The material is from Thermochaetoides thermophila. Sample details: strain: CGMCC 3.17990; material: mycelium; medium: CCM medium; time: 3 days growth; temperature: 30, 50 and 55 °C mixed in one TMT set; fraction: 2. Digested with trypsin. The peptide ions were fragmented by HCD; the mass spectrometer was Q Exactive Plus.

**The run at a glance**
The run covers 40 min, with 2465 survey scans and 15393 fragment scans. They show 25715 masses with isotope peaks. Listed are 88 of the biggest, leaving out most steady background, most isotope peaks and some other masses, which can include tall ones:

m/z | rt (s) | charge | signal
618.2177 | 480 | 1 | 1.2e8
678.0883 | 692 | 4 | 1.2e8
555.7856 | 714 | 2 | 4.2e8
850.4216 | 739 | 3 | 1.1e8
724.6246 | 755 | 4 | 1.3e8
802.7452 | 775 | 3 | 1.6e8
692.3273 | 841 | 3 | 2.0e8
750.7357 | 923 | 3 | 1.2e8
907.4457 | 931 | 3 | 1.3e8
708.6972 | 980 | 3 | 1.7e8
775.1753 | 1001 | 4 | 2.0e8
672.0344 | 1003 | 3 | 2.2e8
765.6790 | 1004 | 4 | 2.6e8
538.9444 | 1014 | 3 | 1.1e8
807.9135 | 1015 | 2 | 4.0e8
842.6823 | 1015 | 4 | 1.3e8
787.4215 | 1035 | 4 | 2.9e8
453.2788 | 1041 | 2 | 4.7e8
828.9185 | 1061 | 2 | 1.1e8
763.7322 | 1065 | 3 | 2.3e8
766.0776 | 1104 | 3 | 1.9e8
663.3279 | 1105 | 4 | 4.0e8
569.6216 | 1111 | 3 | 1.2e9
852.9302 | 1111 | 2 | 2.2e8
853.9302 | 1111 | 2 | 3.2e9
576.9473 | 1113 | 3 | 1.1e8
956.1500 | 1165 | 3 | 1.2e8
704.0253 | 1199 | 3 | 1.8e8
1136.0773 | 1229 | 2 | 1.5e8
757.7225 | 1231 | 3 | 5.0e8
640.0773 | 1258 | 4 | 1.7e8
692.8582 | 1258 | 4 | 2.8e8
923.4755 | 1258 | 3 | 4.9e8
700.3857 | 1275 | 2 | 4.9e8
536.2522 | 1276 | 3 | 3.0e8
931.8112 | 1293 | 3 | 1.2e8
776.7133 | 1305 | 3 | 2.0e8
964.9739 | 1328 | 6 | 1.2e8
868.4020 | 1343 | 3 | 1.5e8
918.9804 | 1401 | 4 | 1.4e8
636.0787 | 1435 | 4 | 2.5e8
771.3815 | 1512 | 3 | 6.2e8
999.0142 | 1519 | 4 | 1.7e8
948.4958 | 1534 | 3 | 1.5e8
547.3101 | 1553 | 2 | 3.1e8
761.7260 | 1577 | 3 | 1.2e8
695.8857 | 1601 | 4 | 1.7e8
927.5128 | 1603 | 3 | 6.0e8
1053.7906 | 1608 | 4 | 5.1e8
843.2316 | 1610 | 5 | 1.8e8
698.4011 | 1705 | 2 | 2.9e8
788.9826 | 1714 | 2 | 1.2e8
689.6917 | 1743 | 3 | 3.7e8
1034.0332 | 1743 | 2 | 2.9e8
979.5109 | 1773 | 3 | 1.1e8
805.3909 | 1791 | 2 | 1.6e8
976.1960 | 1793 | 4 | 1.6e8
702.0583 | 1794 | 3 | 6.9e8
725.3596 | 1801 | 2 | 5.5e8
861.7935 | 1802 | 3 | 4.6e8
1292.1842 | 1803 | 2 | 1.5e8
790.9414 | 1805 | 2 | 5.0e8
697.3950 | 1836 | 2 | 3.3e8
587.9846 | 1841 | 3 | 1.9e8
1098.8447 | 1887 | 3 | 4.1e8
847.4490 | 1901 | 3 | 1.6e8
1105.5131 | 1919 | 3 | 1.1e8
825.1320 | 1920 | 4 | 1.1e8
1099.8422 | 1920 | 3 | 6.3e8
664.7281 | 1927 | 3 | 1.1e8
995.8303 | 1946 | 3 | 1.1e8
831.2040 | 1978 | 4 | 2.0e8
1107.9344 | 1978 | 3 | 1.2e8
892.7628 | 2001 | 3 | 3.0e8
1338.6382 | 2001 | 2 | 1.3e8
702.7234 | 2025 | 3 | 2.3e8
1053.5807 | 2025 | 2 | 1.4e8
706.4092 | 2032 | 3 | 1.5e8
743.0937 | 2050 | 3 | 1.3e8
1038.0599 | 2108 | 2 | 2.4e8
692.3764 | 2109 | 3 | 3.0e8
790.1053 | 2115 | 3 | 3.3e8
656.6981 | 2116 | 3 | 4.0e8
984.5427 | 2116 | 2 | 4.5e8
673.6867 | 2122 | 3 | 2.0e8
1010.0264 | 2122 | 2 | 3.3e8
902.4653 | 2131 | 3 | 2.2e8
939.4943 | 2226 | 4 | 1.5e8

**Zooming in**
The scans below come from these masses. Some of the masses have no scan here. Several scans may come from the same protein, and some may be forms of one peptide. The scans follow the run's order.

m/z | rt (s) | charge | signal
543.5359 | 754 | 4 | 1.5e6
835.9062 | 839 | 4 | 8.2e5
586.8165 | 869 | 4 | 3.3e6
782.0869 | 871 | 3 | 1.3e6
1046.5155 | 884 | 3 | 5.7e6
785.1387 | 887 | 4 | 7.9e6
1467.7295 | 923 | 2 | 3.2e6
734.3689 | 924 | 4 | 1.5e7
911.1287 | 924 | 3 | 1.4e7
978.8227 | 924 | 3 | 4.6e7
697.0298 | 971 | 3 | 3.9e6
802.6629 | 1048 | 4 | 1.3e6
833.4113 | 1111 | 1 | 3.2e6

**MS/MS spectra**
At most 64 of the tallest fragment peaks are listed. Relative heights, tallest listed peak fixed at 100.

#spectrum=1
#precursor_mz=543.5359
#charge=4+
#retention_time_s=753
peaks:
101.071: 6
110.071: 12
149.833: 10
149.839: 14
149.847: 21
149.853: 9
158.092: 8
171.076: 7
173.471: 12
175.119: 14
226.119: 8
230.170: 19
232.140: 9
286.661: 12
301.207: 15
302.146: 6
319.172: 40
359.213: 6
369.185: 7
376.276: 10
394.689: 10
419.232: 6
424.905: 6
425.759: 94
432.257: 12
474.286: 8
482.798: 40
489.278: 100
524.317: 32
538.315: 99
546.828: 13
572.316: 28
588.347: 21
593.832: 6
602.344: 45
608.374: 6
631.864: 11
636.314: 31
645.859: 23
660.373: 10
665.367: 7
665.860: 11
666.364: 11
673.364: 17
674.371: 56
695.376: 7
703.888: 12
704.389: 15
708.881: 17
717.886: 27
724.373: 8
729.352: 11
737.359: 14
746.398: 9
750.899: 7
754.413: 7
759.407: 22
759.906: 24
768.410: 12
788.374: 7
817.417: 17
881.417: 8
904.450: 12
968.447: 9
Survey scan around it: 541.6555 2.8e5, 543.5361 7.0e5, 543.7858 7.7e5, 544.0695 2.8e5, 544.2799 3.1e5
Marked peaks: 489.28 (y(5)) | 538.32 (b(9)(2+)) | 425.76 (b(7)(2+)) | 674.37 (b(12)(2+)) | 602.34 (b(10)(2+)) | 319.17 (y(3)) | 636.31 (y(6)) | 572.32 (y(6)-CH4SO) | 717.89 (b(13)(2+)) | 759.91 (b(14)-H2O(2+)+i) | 645.86 (b(11)(2+)) | 759.41 (b(14)-H2O(2+)) | 230.17 (whole tag) | 708.88 (b(13)-H2O(2+)) | 673.36 (y(7)-CH4SO) | 817.42 (y(9)-CH4SO) | 301.21 (b(1)) | 175.12 (y(1)) | 737.36 (y(7)) | 432.26 (y(4)) | 904.45 (y(10)-CH4SO) | 768.41 (b(14)(2+)) | 666.36 (b(12)-NH3(2+)+i) | 665.86 (b(12)-NH3(2+)) | 968.45 (y(10)) | 232.14 (y(2)) | 474.29 (b(8)(2+)) | 881.42 (y(9)) | 158.09 (y(1)-NH3) | 226.12 (int. PQ) | 665.37 (b(12)-H2O(2+)) | 369.19 (y(7)(2+)) | 101.07 (Q immonium) | 302.15 (y(3)-NH3) | 593.83 (b(10)-NH3(2+)) | 608.37 (b(4)-NH3)
First choice: [+229.1629]-APARPAGPQQSGSTM[+15.9949]GLSGR
P(correct): 0.99
Also possible: n/a

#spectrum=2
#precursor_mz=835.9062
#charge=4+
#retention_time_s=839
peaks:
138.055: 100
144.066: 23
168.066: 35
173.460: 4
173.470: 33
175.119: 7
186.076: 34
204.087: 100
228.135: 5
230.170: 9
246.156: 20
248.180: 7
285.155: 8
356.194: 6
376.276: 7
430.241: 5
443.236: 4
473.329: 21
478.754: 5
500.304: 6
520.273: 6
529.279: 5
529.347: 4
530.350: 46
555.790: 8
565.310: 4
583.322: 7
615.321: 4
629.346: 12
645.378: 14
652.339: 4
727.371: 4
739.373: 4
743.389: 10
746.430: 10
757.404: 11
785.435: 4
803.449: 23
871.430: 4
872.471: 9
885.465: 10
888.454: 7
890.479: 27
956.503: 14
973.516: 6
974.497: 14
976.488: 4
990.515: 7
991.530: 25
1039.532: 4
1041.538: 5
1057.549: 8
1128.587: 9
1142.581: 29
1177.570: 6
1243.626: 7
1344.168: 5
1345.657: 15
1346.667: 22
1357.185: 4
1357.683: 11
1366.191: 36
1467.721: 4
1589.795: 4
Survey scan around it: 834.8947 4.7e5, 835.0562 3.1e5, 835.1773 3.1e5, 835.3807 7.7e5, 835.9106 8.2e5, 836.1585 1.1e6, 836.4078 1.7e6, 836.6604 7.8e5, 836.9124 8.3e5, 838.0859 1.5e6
Marked peaks: 204.09 (oxonium HexNAc) | 138.06 (oxonium HexNAc fragment) | 1366.19 (Y0(2+)) | 168.07 (oxonium HexNAc-2H2O) | 186.08 (oxonium HexNAc-H2O) | 1142.58 (y(12)) | 144.07 (oxonium HexNAc fragment) | 246.16 (y(2)) | 974.50 (y(10)) | 956.50 (b(7)) | 629.35 (b(4)) | 757.40 (b(5)) | 885.47 (b(6)) | 230.17 (whole tag) | 1128.59 (b(9)) | 1057.55 (b(8)) | 175.12 (y(1)) | 1243.63 (y(13)) | 500.30 (b(3)) | 1467.72 (Y1(2+)) | 1039.53 (b(8)-H2O) | 1589.80 (b(14))
First choice: [+229.1629]-AQAEQQATATTSATPAPATTATADAR plus O-linked sugar of composition HexNAc3 (+609.238 Da), site not determined
P(correct): 0.90
Also possible: n/a

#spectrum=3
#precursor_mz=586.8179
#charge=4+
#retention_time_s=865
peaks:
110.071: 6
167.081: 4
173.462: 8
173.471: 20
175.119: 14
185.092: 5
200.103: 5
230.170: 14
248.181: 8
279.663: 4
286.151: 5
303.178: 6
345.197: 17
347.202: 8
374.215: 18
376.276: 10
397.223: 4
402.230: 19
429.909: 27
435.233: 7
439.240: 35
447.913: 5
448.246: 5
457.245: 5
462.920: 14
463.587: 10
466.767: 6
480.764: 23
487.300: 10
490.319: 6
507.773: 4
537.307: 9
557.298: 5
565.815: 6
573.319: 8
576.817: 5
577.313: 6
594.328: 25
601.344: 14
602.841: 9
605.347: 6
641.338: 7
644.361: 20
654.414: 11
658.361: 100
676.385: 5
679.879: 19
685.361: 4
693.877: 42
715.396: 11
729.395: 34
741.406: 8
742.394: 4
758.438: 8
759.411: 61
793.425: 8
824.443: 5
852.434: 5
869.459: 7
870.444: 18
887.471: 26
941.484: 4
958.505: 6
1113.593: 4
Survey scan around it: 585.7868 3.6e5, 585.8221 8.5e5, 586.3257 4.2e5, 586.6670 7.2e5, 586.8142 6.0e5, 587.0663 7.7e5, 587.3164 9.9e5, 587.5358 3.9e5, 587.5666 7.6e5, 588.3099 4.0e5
Marked peaks: 658.36 (y(6)) | 759.41 (y(7)) | 693.88 (b(12)(2+)) | 439.24 (b(11)(3+)) | 729.40 (b(13)(2+)) | 887.47 (y(8)) | 594.33 (b(10)(2+)) | 480.76 (b(7)(2+)) | 870.44 (y(8)-NH3) | 374.22 (y(3)) | 345.20 (b(1)) | 601.34 (y(5)) | 175.12 (y(1)) | 462.92 (b(12)(3+)) | 230.17 (whole tag) | 487.30 (y(4)) | 537.31 (b(8)(2+)) | 793.43 (b(14)(2+)) | 741.41 (y(7)-H2O) | 573.32 (int. PAPHLG) | 869.46 (y(8)-H2O) | 435.23 (y(8)-H2O(2+)) | 641.34 (y(6)-NH3) | 958.51 (y(9)) | 110.07 (H immonium) | 565.82 (b(9)(2+)) | 303.18 (y(2)) | 200.10 (int. QA) | 286.15 (y(2)-NH3) | 557.30 (b(9)-NH3(2+)) | 685.36 (b(12)-NH3(2+)) | 279.66 (b(3)(2+)) | 941.48 (y(9)-NH3) | 1113.59 (b(9)-NH3)
First choice: [+229.1629]-N[+0.9840]GRPAPHLGGQAAQTGNLAQR
P(correct): 0.99
Also possible: n/a

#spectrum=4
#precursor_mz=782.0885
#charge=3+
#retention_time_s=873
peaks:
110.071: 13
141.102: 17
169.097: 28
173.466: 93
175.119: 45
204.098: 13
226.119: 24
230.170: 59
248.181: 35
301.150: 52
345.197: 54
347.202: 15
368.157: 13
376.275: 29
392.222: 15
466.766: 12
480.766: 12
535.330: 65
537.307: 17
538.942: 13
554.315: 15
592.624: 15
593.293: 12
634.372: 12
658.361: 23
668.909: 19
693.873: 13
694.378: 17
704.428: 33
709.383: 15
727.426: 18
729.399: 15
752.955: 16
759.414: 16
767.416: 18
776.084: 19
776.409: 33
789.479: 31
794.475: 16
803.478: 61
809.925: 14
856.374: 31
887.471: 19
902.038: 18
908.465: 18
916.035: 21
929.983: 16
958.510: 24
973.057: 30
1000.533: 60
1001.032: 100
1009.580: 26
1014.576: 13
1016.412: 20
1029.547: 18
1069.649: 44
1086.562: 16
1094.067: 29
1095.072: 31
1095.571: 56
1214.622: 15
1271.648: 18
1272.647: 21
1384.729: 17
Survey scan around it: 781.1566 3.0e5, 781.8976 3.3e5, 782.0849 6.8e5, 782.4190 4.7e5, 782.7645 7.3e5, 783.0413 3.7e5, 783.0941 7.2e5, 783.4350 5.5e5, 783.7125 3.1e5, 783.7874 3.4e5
The same neutral mass as scan 3, at another charge and at about the same time. Recurring here: that scan's b(8)(2+), b(12)(2+), b(13)(2+), y(1), y(6), y(7), y(8) and y(9).
Marked peaks: 1001.03 (y(20)(2+)+i) | 1000.53 (y(20)(2+)) | 230.17 (whole tag) | 345.20 (b(1)) | 301.15 (int. AQT) | 175.12 (y(1)) | 776.41 (precursor-NH3(3+)) | 958.51 (y(9)) | 658.36 (y(6)) | 1272.65 (y(13)+i) | 776.08 (precursor-H2O(3+)) | 887.47 (y(8)) | 1029.55 (y(10)) | 1271.65 (y(13)) | 1384.73 (y(14)) | 537.31 (b(8)(2+)) | 694.38 (b(12)(2+)+i) | 759.41 (y(7)) | 1214.62 (y(12)) | 729.40 (b(13)(2+)) | 709.38 (b(5)-NH3) | 809.93 (y(16)(2+)) | 110.07 (H immonium) | 693.87 (b(12)(2+)) | 480.77 (b(7)(2+))
First choice: [+229.1629]-N[+0.9840]GRPAPHLGGQAAQTGNLAQR
P(correct): 0.99
Also possible: n/a

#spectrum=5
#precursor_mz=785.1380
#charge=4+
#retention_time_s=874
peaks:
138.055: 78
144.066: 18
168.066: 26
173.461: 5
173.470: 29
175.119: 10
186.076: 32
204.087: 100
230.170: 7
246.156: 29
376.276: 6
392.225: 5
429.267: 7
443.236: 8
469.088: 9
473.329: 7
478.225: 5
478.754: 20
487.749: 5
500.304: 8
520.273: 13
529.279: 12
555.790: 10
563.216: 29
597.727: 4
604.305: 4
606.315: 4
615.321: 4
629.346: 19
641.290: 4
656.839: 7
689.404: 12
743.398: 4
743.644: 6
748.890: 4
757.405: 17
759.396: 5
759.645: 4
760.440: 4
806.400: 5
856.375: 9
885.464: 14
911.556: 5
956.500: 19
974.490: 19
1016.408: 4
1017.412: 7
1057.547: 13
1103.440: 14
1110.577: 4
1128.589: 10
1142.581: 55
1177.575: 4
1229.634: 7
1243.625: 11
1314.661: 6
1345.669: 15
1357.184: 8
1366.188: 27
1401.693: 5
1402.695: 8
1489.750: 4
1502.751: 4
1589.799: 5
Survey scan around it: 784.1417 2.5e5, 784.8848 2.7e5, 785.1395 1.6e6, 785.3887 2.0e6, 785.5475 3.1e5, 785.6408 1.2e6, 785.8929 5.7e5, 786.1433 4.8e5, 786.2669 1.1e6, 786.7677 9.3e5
Marked peaks: 204.09 (oxonium HexNAc) | 138.06 (oxonium HexNAc fragment) | 1142.58 (y(12)) | 186.08 (oxonium HexNAc-H2O) | 246.16 (y(2)) | 1366.19 (Y0(2+)) | 168.07 (oxonium HexNAc-2H2O) | 974.49 (y(10)) | 629.35 (b(4)) | 956.50 (b(7)) | 144.07 (oxonium HexNAc fragment) | 757.41 (b(5)) | 885.46 (b(6)) | 1057.55 (b(8)) | 1243.63 (y(13)) | 1128.59 (b(9)) | 175.12 (y(1)) | 500.30 (b(3)) | 1402.70 (y(15)+i) | 1229.63 (b(10)) | 230.17 (whole tag) | 429.27 (b(2)) | 1314.66 (y(14)) | 487.75 (y(10)(2+)) | 1589.80 (b(14)) | 1401.69 (y(15)) | 806.40 (y(8)) | 604.31 (y(6)) | 1502.75 (y(16)) | 1110.58 (b(9)-H2O)
First choice: [+229.1629]-AQAEQQATATTSATPAPATTATADAR, carrying O-linked sugar of composition HexNAc2 (+406.159 Da) at an undetermined site
P(correct): 0.90
Also possible: n/a

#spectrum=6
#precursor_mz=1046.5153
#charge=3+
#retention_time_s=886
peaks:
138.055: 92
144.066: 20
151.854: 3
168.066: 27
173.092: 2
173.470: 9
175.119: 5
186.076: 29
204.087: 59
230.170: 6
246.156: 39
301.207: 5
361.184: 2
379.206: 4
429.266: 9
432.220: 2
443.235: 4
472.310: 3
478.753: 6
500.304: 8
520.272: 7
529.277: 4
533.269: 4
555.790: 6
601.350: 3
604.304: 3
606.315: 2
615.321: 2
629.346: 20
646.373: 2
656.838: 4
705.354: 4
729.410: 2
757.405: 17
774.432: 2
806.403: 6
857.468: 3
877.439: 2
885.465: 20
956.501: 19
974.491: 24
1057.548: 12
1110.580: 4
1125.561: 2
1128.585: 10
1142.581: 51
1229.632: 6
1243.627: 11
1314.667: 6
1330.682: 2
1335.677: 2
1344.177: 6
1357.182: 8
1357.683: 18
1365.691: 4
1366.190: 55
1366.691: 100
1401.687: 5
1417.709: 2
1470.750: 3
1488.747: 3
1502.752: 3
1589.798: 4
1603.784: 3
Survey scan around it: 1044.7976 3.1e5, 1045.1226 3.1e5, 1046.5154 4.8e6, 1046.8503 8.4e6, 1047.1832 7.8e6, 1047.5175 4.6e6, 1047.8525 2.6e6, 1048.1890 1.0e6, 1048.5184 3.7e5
Marked peaks: 1366.69 (Y0(2+)+i) | 138.06 (oxonium HexNAc fragment) | 204.09 (oxonium HexNAc) | 1366.19 (Y0(2+)) | 1142.58 (y(12)) | 246.16 (y(2)) | 186.08 (oxonium HexNAc-H2O) | 168.07 (oxonium HexNAc-2H2O) | 974.49 (y(10)) | 144.07 (oxonium HexNAc fragment) | 885.47 (b(6)) | 629.35 (b(4)) | 956.50 (b(7)) | 757.41 (b(5)) | 1057.55 (b(8)) | 1243.63 (y(13)) | 1128.59 (b(9)) | 429.27 (b(2)) | 500.30 (b(3)) | 1314.67 (y(14)) | 1229.63 (b(10)) | 806.40 (y(8)) | 230.17 (whole tag) | 301.21 (b(1)) | 175.12 (y(1)) | 1401.69 (y(15)) | 1589.80 (b(14)) | 705.35 (y(7)) | 1110.58 (b(9)-H2O) | 533.27 (y(5)) | 604.30 (y(6)) | 1488.75 (b(13)) | 601.35 (a(4)) | 1603.78 (y(17)) | 857.47 (a(6)) | 1502.75 (y(16)) | 472.31 (a(3)) | 1470.75 (b(13)-H2O) | 361.18 (y(3)) | 729.41 (a(5)) | 1125.56 (y(12)-NH3) | 173.09 (int. AT) | 1330.68 (b(11)) | 877.44 (y(9)) | 432.22 (y(4)) | 1417.71 (b(12))
First choice: [+229.1629]-AQAEQQATATTSATPAPATTATADAR + O-linked sugar of composition HexNAc2 (+406.159 Da) (site open)
P(correct): 0.90
Also possible: n/a

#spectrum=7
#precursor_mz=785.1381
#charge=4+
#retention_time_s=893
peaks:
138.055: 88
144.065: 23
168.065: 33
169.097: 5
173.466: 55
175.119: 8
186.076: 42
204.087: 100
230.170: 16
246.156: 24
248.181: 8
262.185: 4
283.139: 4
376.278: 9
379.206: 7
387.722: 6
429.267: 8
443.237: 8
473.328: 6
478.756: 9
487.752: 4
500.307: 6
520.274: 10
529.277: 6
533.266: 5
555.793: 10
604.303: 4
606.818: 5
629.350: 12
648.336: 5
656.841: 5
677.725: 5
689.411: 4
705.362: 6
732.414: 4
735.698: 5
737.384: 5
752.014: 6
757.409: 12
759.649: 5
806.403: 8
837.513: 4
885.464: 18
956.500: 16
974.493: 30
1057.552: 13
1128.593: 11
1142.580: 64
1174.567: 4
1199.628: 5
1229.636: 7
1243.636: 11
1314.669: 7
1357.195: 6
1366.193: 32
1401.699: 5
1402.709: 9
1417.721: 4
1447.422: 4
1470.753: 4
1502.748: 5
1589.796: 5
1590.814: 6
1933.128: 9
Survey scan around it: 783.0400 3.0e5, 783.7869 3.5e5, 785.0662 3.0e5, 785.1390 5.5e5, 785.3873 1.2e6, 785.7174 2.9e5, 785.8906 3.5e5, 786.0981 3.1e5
Marked peaks: 204.09 (oxonium HexNAc) | 138.06 (oxonium HexNAc fragment) | 1142.58 (y(12)) | 186.08 (oxonium HexNAc-H2O) | 168.07 (oxonium HexNAc-2H2O) | 1366.19 (Y0(2+)) | 974.49 (y(10)) | 246.16 (y(2)) | 144.07 (oxonium HexNAc fragment) | 885.46 (b(6)) | 956.50 (b(7)) | 230.17 (whole tag) | 1057.55 (b(8)) | 629.35 (b(4)) | 757.41 (b(5)) | 1128.59 (b(9)) | 1243.64 (y(13)) | 1402.71 (y(15)+i) | 806.40 (y(8)) | 175.12 (y(1)) | 429.27 (b(2)) | 1314.67 (y(14)) | 1229.64 (b(10)) | 705.36 (y(7)) | 500.31 (b(3)) | 169.10 (int. PA) | 1401.70 (y(15)) | 1502.75 (y(16)) | 533.27 (y(5)) | 1589.80 (b(14)) | 604.30 (y(6)) | 487.75 (y(10)(2+)) | 1417.72 (b(12)) | 1470.75 (b(13)-H2O)
First choice: [+229.1629]-AQAEQQATATTSATPAPATTATADAR + O-linked sugar of composition HexNAc2 (+406.159 Da) (site open)
P(correct): 0.90
Also possible: n/a

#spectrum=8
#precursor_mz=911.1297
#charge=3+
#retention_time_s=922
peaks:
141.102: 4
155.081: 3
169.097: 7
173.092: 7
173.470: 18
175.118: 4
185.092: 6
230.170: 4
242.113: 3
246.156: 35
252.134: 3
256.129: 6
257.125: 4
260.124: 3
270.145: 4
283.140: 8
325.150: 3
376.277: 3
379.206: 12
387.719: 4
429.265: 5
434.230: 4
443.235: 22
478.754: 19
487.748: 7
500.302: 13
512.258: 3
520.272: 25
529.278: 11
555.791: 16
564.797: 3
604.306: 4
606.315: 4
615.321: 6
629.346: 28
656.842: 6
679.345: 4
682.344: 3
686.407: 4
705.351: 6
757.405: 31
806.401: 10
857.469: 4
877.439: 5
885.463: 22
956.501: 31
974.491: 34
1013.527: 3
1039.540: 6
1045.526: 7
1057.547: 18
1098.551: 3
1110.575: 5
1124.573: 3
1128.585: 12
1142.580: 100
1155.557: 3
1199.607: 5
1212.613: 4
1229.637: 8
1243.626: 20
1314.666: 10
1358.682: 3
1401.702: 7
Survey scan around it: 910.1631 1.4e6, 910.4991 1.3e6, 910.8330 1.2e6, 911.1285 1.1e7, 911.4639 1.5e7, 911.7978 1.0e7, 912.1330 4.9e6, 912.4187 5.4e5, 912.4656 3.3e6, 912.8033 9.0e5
Marked peaks: 1142.58 (y(12)) | 246.16 (y(2)) | 974.49 (y(10)) | 956.50 (b(7)) | 757.41 (b(5)) | 629.35 (b(4)) | 885.46 (b(6)) | 1243.63 (y(13)) | 1057.55 (b(8)) | 500.30 (b(3)) | 1128.59 (b(9)) | 1314.67 (y(14)) | 806.40 (y(8)) | 1229.64 (b(10)) | 1401.70 (y(15)) | 169.10 (int. PA) | 487.75 (y(10)(2+)) | 1045.53 (y(11)) | 173.09 (int. AT) | 1039.54 (b(8)-H2O) | 705.35 (y(7)) | 1110.58 (b(9)-H2O) | 877.44 (y(9)) | 429.27 (b(2)) | 141.10 (int. PA-CO) | 230.17 (whole tag) | 604.31 (y(6)) | 175.12 (y(1)) | 270.15 (int. ATP) | 857.47 (a(6)) | 1212.61 (b(10)-NH3) | 257.13 (int. QQ) | 155.08 (int. AT-H2O) | 1124.57 (y(12)-H2O) | 252.13 (int. ATP-H2O) | 260.12 (int. TSA) | 242.11 (int. TSA-H2O)
First choice: [+229.1629]-AQAEQQATATTSATPAPATTATADAR
P(correct): 0.99
Also possible: n/a

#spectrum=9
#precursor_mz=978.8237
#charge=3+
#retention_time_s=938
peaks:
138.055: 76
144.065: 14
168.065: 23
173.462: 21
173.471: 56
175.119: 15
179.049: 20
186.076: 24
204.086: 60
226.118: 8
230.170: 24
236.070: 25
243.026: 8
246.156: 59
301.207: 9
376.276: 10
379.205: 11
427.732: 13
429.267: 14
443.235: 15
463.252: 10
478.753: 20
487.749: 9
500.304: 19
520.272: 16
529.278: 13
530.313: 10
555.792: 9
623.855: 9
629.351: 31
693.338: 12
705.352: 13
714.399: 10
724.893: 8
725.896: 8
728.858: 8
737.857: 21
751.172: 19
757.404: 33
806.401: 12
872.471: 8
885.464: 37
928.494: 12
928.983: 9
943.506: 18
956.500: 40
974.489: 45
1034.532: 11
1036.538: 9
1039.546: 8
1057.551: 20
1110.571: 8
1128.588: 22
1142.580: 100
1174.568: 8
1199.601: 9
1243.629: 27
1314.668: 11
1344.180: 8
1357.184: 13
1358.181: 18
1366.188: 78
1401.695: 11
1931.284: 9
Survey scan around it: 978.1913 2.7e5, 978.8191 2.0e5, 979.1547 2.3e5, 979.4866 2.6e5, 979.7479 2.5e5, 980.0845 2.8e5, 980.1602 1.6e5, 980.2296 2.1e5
Marked peaks: 1142.58 (y(12)) | 1366.19 (Y0(2+)) | 138.06 (oxonium HexNAc fragment) | 204.09 (oxonium HexNAc) | 246.16 (y(2)) | 974.49 (y(10)) | 956.50 (b(7)) | 885.46 (b(6)) | 757.40 (b(5)) | 629.35 (b(4)) | 1243.63 (y(13)) | 186.08 (oxonium HexNAc-H2O) | 230.17 (whole tag) | 168.07 (oxonium HexNAc-2H2O) | 1128.59 (b(9)) | 1057.55 (b(8)) | 500.30 (b(3)) | 175.12 (y(1)) | 144.07 (oxonium HexNAc fragment) | 429.27 (b(2)) | 705.35 (y(7)) | 806.40 (y(8)) | 1314.67 (y(14)) | 1401.70 (y(15)) | 301.21 (b(1)) | 487.75 (y(10)(2+)) | 1110.57 (b(9)-H2O) | 1039.55 (b(8)-H2O)
First choice: [+229.1629]-AQAEQQATATTSATPAPATTATADAR with O-linked sugar of composition HexNAc1 (+203.079 Da) (unlocalised)
P(correct): 0.90
Also possible: n/a

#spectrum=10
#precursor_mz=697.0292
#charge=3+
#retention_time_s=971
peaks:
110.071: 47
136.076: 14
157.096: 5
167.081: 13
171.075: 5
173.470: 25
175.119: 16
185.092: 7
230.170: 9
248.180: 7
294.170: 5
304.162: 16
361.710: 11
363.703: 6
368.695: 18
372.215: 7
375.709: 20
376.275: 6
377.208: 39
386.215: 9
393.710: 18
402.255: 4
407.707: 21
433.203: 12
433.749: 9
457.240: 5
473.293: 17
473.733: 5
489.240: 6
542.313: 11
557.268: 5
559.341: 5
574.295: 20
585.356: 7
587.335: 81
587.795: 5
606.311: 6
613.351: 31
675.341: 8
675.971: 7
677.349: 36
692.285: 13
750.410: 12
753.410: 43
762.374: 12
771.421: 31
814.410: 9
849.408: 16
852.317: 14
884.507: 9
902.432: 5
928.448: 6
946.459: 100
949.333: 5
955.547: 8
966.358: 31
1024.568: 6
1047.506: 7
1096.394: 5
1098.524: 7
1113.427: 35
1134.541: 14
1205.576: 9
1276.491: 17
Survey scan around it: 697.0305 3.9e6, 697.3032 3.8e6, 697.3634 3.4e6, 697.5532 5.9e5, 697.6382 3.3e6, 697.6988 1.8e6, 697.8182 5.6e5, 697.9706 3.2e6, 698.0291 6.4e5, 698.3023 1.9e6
Marked peaks: 946.46 (y(9)) | 587.34 (b(4)) | 753.41 (b(6)-H2O) | 771.42 (b(6)) | 574.30 (y(5)) | 473.29 (b(3)) | 849.41 (y(8)) | 175.12 (y(1)) | 1134.54 (y(11)) | 167.08 (int. PS-H2O) | 762.37 (y(7)) | 884.51 (b(7)) | 1205.58 (y(12)) | 230.17 (whole tag) | 675.34 (y(6)) | 955.55 (b(8)) | 1047.51 (y(10)) | 185.09 (int. PS) | 1024.57 (b(9)-H2O) | 928.45 (y(9)-H2O) | 559.34 (a(4)) | 157.10 (int. PS-CO) | 557.27 (y(5)-NH3) | 473.73 (y(9)(2+)) | 402.26 (b(2))
First choice: [+229.1629]-TAANPSLASTPSSTPTNSR
P(correct): 0.99
Also possible: n/a

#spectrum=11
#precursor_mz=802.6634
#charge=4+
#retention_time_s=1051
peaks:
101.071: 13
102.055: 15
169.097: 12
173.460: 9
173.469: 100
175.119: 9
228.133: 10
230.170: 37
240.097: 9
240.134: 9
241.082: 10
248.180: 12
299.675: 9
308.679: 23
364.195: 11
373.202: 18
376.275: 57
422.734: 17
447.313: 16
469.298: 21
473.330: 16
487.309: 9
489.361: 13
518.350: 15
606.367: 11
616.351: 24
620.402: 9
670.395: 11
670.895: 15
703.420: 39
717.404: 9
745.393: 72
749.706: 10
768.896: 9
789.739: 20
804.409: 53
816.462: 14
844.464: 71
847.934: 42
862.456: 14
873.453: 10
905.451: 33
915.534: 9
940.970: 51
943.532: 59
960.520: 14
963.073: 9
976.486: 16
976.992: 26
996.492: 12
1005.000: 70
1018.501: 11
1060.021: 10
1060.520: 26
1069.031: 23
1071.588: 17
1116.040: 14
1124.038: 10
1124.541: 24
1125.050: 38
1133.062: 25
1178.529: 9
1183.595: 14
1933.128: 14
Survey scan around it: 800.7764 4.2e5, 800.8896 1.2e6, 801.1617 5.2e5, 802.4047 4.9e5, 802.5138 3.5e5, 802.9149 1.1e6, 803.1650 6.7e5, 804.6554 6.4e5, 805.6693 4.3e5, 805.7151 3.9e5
Marked peaks: 745.39 (b(4)) | 844.46 (b(5)) | 1005.00 (y(17)(2+)) | 943.53 (b(6)) | 376.28 (y(1)) | 940.97 (y(15)(2+)) | 847.93 (y(13)(2+)) | 703.42 (y(4)) | 230.17 (whole tag) | 905.45 (y(14)(2+)) | 1060.52 (y(18)-NH3(2+)) | 976.99 (y(16)(2+)+i) | 1133.06 (y(19)(2+)) | 616.35 (b(3)) | 308.68 (b(3)(2+)) | 1069.03 (y(18)(2+)) | 373.20 (b(4)(2+)) | 1071.59 (b(7)) | 422.73 (b(5)(2+)) | 976.49 (y(16)(2+)) | 102.06 (a(1)) | 1116.04 (b(19)-NH3(2+)) | 960.52 (y(6)) | 816.46 (a(5)) | 101.07 (Q immonium) | 996.49 (y(17)-NH3(2+)) | 364.20 (b(4)-H2O(2+)) | 606.37 (y(3)) | 241.08 (b(2)-H2O) | 1060.02 (y(18)-H2O(2+)) | 228.13 (int. VQ) | 299.68 (b(3)-H2O(2+)) | 487.31 (y(2)-H2O) | 915.53 (a(6)) | 768.90 (y(11)(2+))
First choice: [+42.0106]-SEK[+229.1629]EVVQQGAADSAARPHDEQPTEK[+229.1629]
P(correct): 0.99
Also possible: n/a

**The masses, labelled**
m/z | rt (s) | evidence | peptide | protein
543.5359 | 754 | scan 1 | [+229.1629]-APARPAGPQQSGSTM[+15.9949]GLSGR | LsmAD domain-containing protein (G0S224)
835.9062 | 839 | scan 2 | [+229.1629]-AQAEQQATATTSATPAPATTATADAR with O-linked sugar of composition HexNAc3 (+609.238 Da) (unlocalised) | LsmAD domain-containing protein (G0S224)
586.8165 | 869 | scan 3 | [+229.1629]-N[+0.9840]GRPAPHLGGQAAQTGNLAQR | LsmAD domain-containing protein (G0S224)
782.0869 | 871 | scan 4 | [+229.1629]-N[+0.9840]GRPAPHLGGQAAQTGNLAQR | LsmAD domain-containing protein (G0S224)
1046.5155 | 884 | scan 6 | [+229.1629]-AQAEQQATATTSATPAPATTATADAR with O-linked sugar of composition HexNAc2 (+406.159 Da) (unlocalised) | LsmAD domain-containing protein (G0S224)
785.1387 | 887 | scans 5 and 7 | [+229.1629]-AQAEQQATATTSATPAPATTATADAR with O-linked sugar of composition HexNAc2 (+406.159 Da) (unlocalised) | LsmAD domain-containing protein (G0S224)
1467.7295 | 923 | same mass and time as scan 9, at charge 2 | [+229.1629]-AQAEQQATATTSATPAPATTATADAR with O-linked sugar of composition HexNAc1 (+203.079 Da); the site is not settled | LsmAD domain-containing protein (G0S224)
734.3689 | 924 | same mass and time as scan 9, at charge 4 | [+229.1629]-AQAEQQATATTSATPAPATTATADAR, carrying O-linked sugar of composition HexNAc1 (+203.079 Da) at an undetermined site | LsmAD domain-containing protein (G0S224)
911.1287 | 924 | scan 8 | [+229.1629]-AQAEQQATATTSATPAPATTATADAR | LsmAD domain-containing protein (G0S224)
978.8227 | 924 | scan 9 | [+229.1629]-AQAEQQATATTSATPAPATTATADAR and O-linked sugar of composition HexNAc1 (+203.079 Da), position not fixed by the fragments | LsmAD domain-containing protein (G0S224)
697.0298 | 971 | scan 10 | [+229.1629]-TAANPSLASTPSSTPTNSR | LsmAD domain-containing protein (G0S224)
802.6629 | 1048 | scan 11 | [+42.0106]-SEK[+229.1629]EVVQQGAADSAARPHDEQPTEK[+229.1629] | Oligopeptide transporter protein (G0SI59)
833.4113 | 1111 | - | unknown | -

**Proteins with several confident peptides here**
- Scans 1, 2, 3, 4, 5, 6, 7, 8, 9 and 10: 4 peptides of LsmAD domain-containing protein (CTHT_0015730, G0S224, Chaetomium thermophilum). These scans cover residues 10-28, 594-639 and 658-678 of its 1092 residues.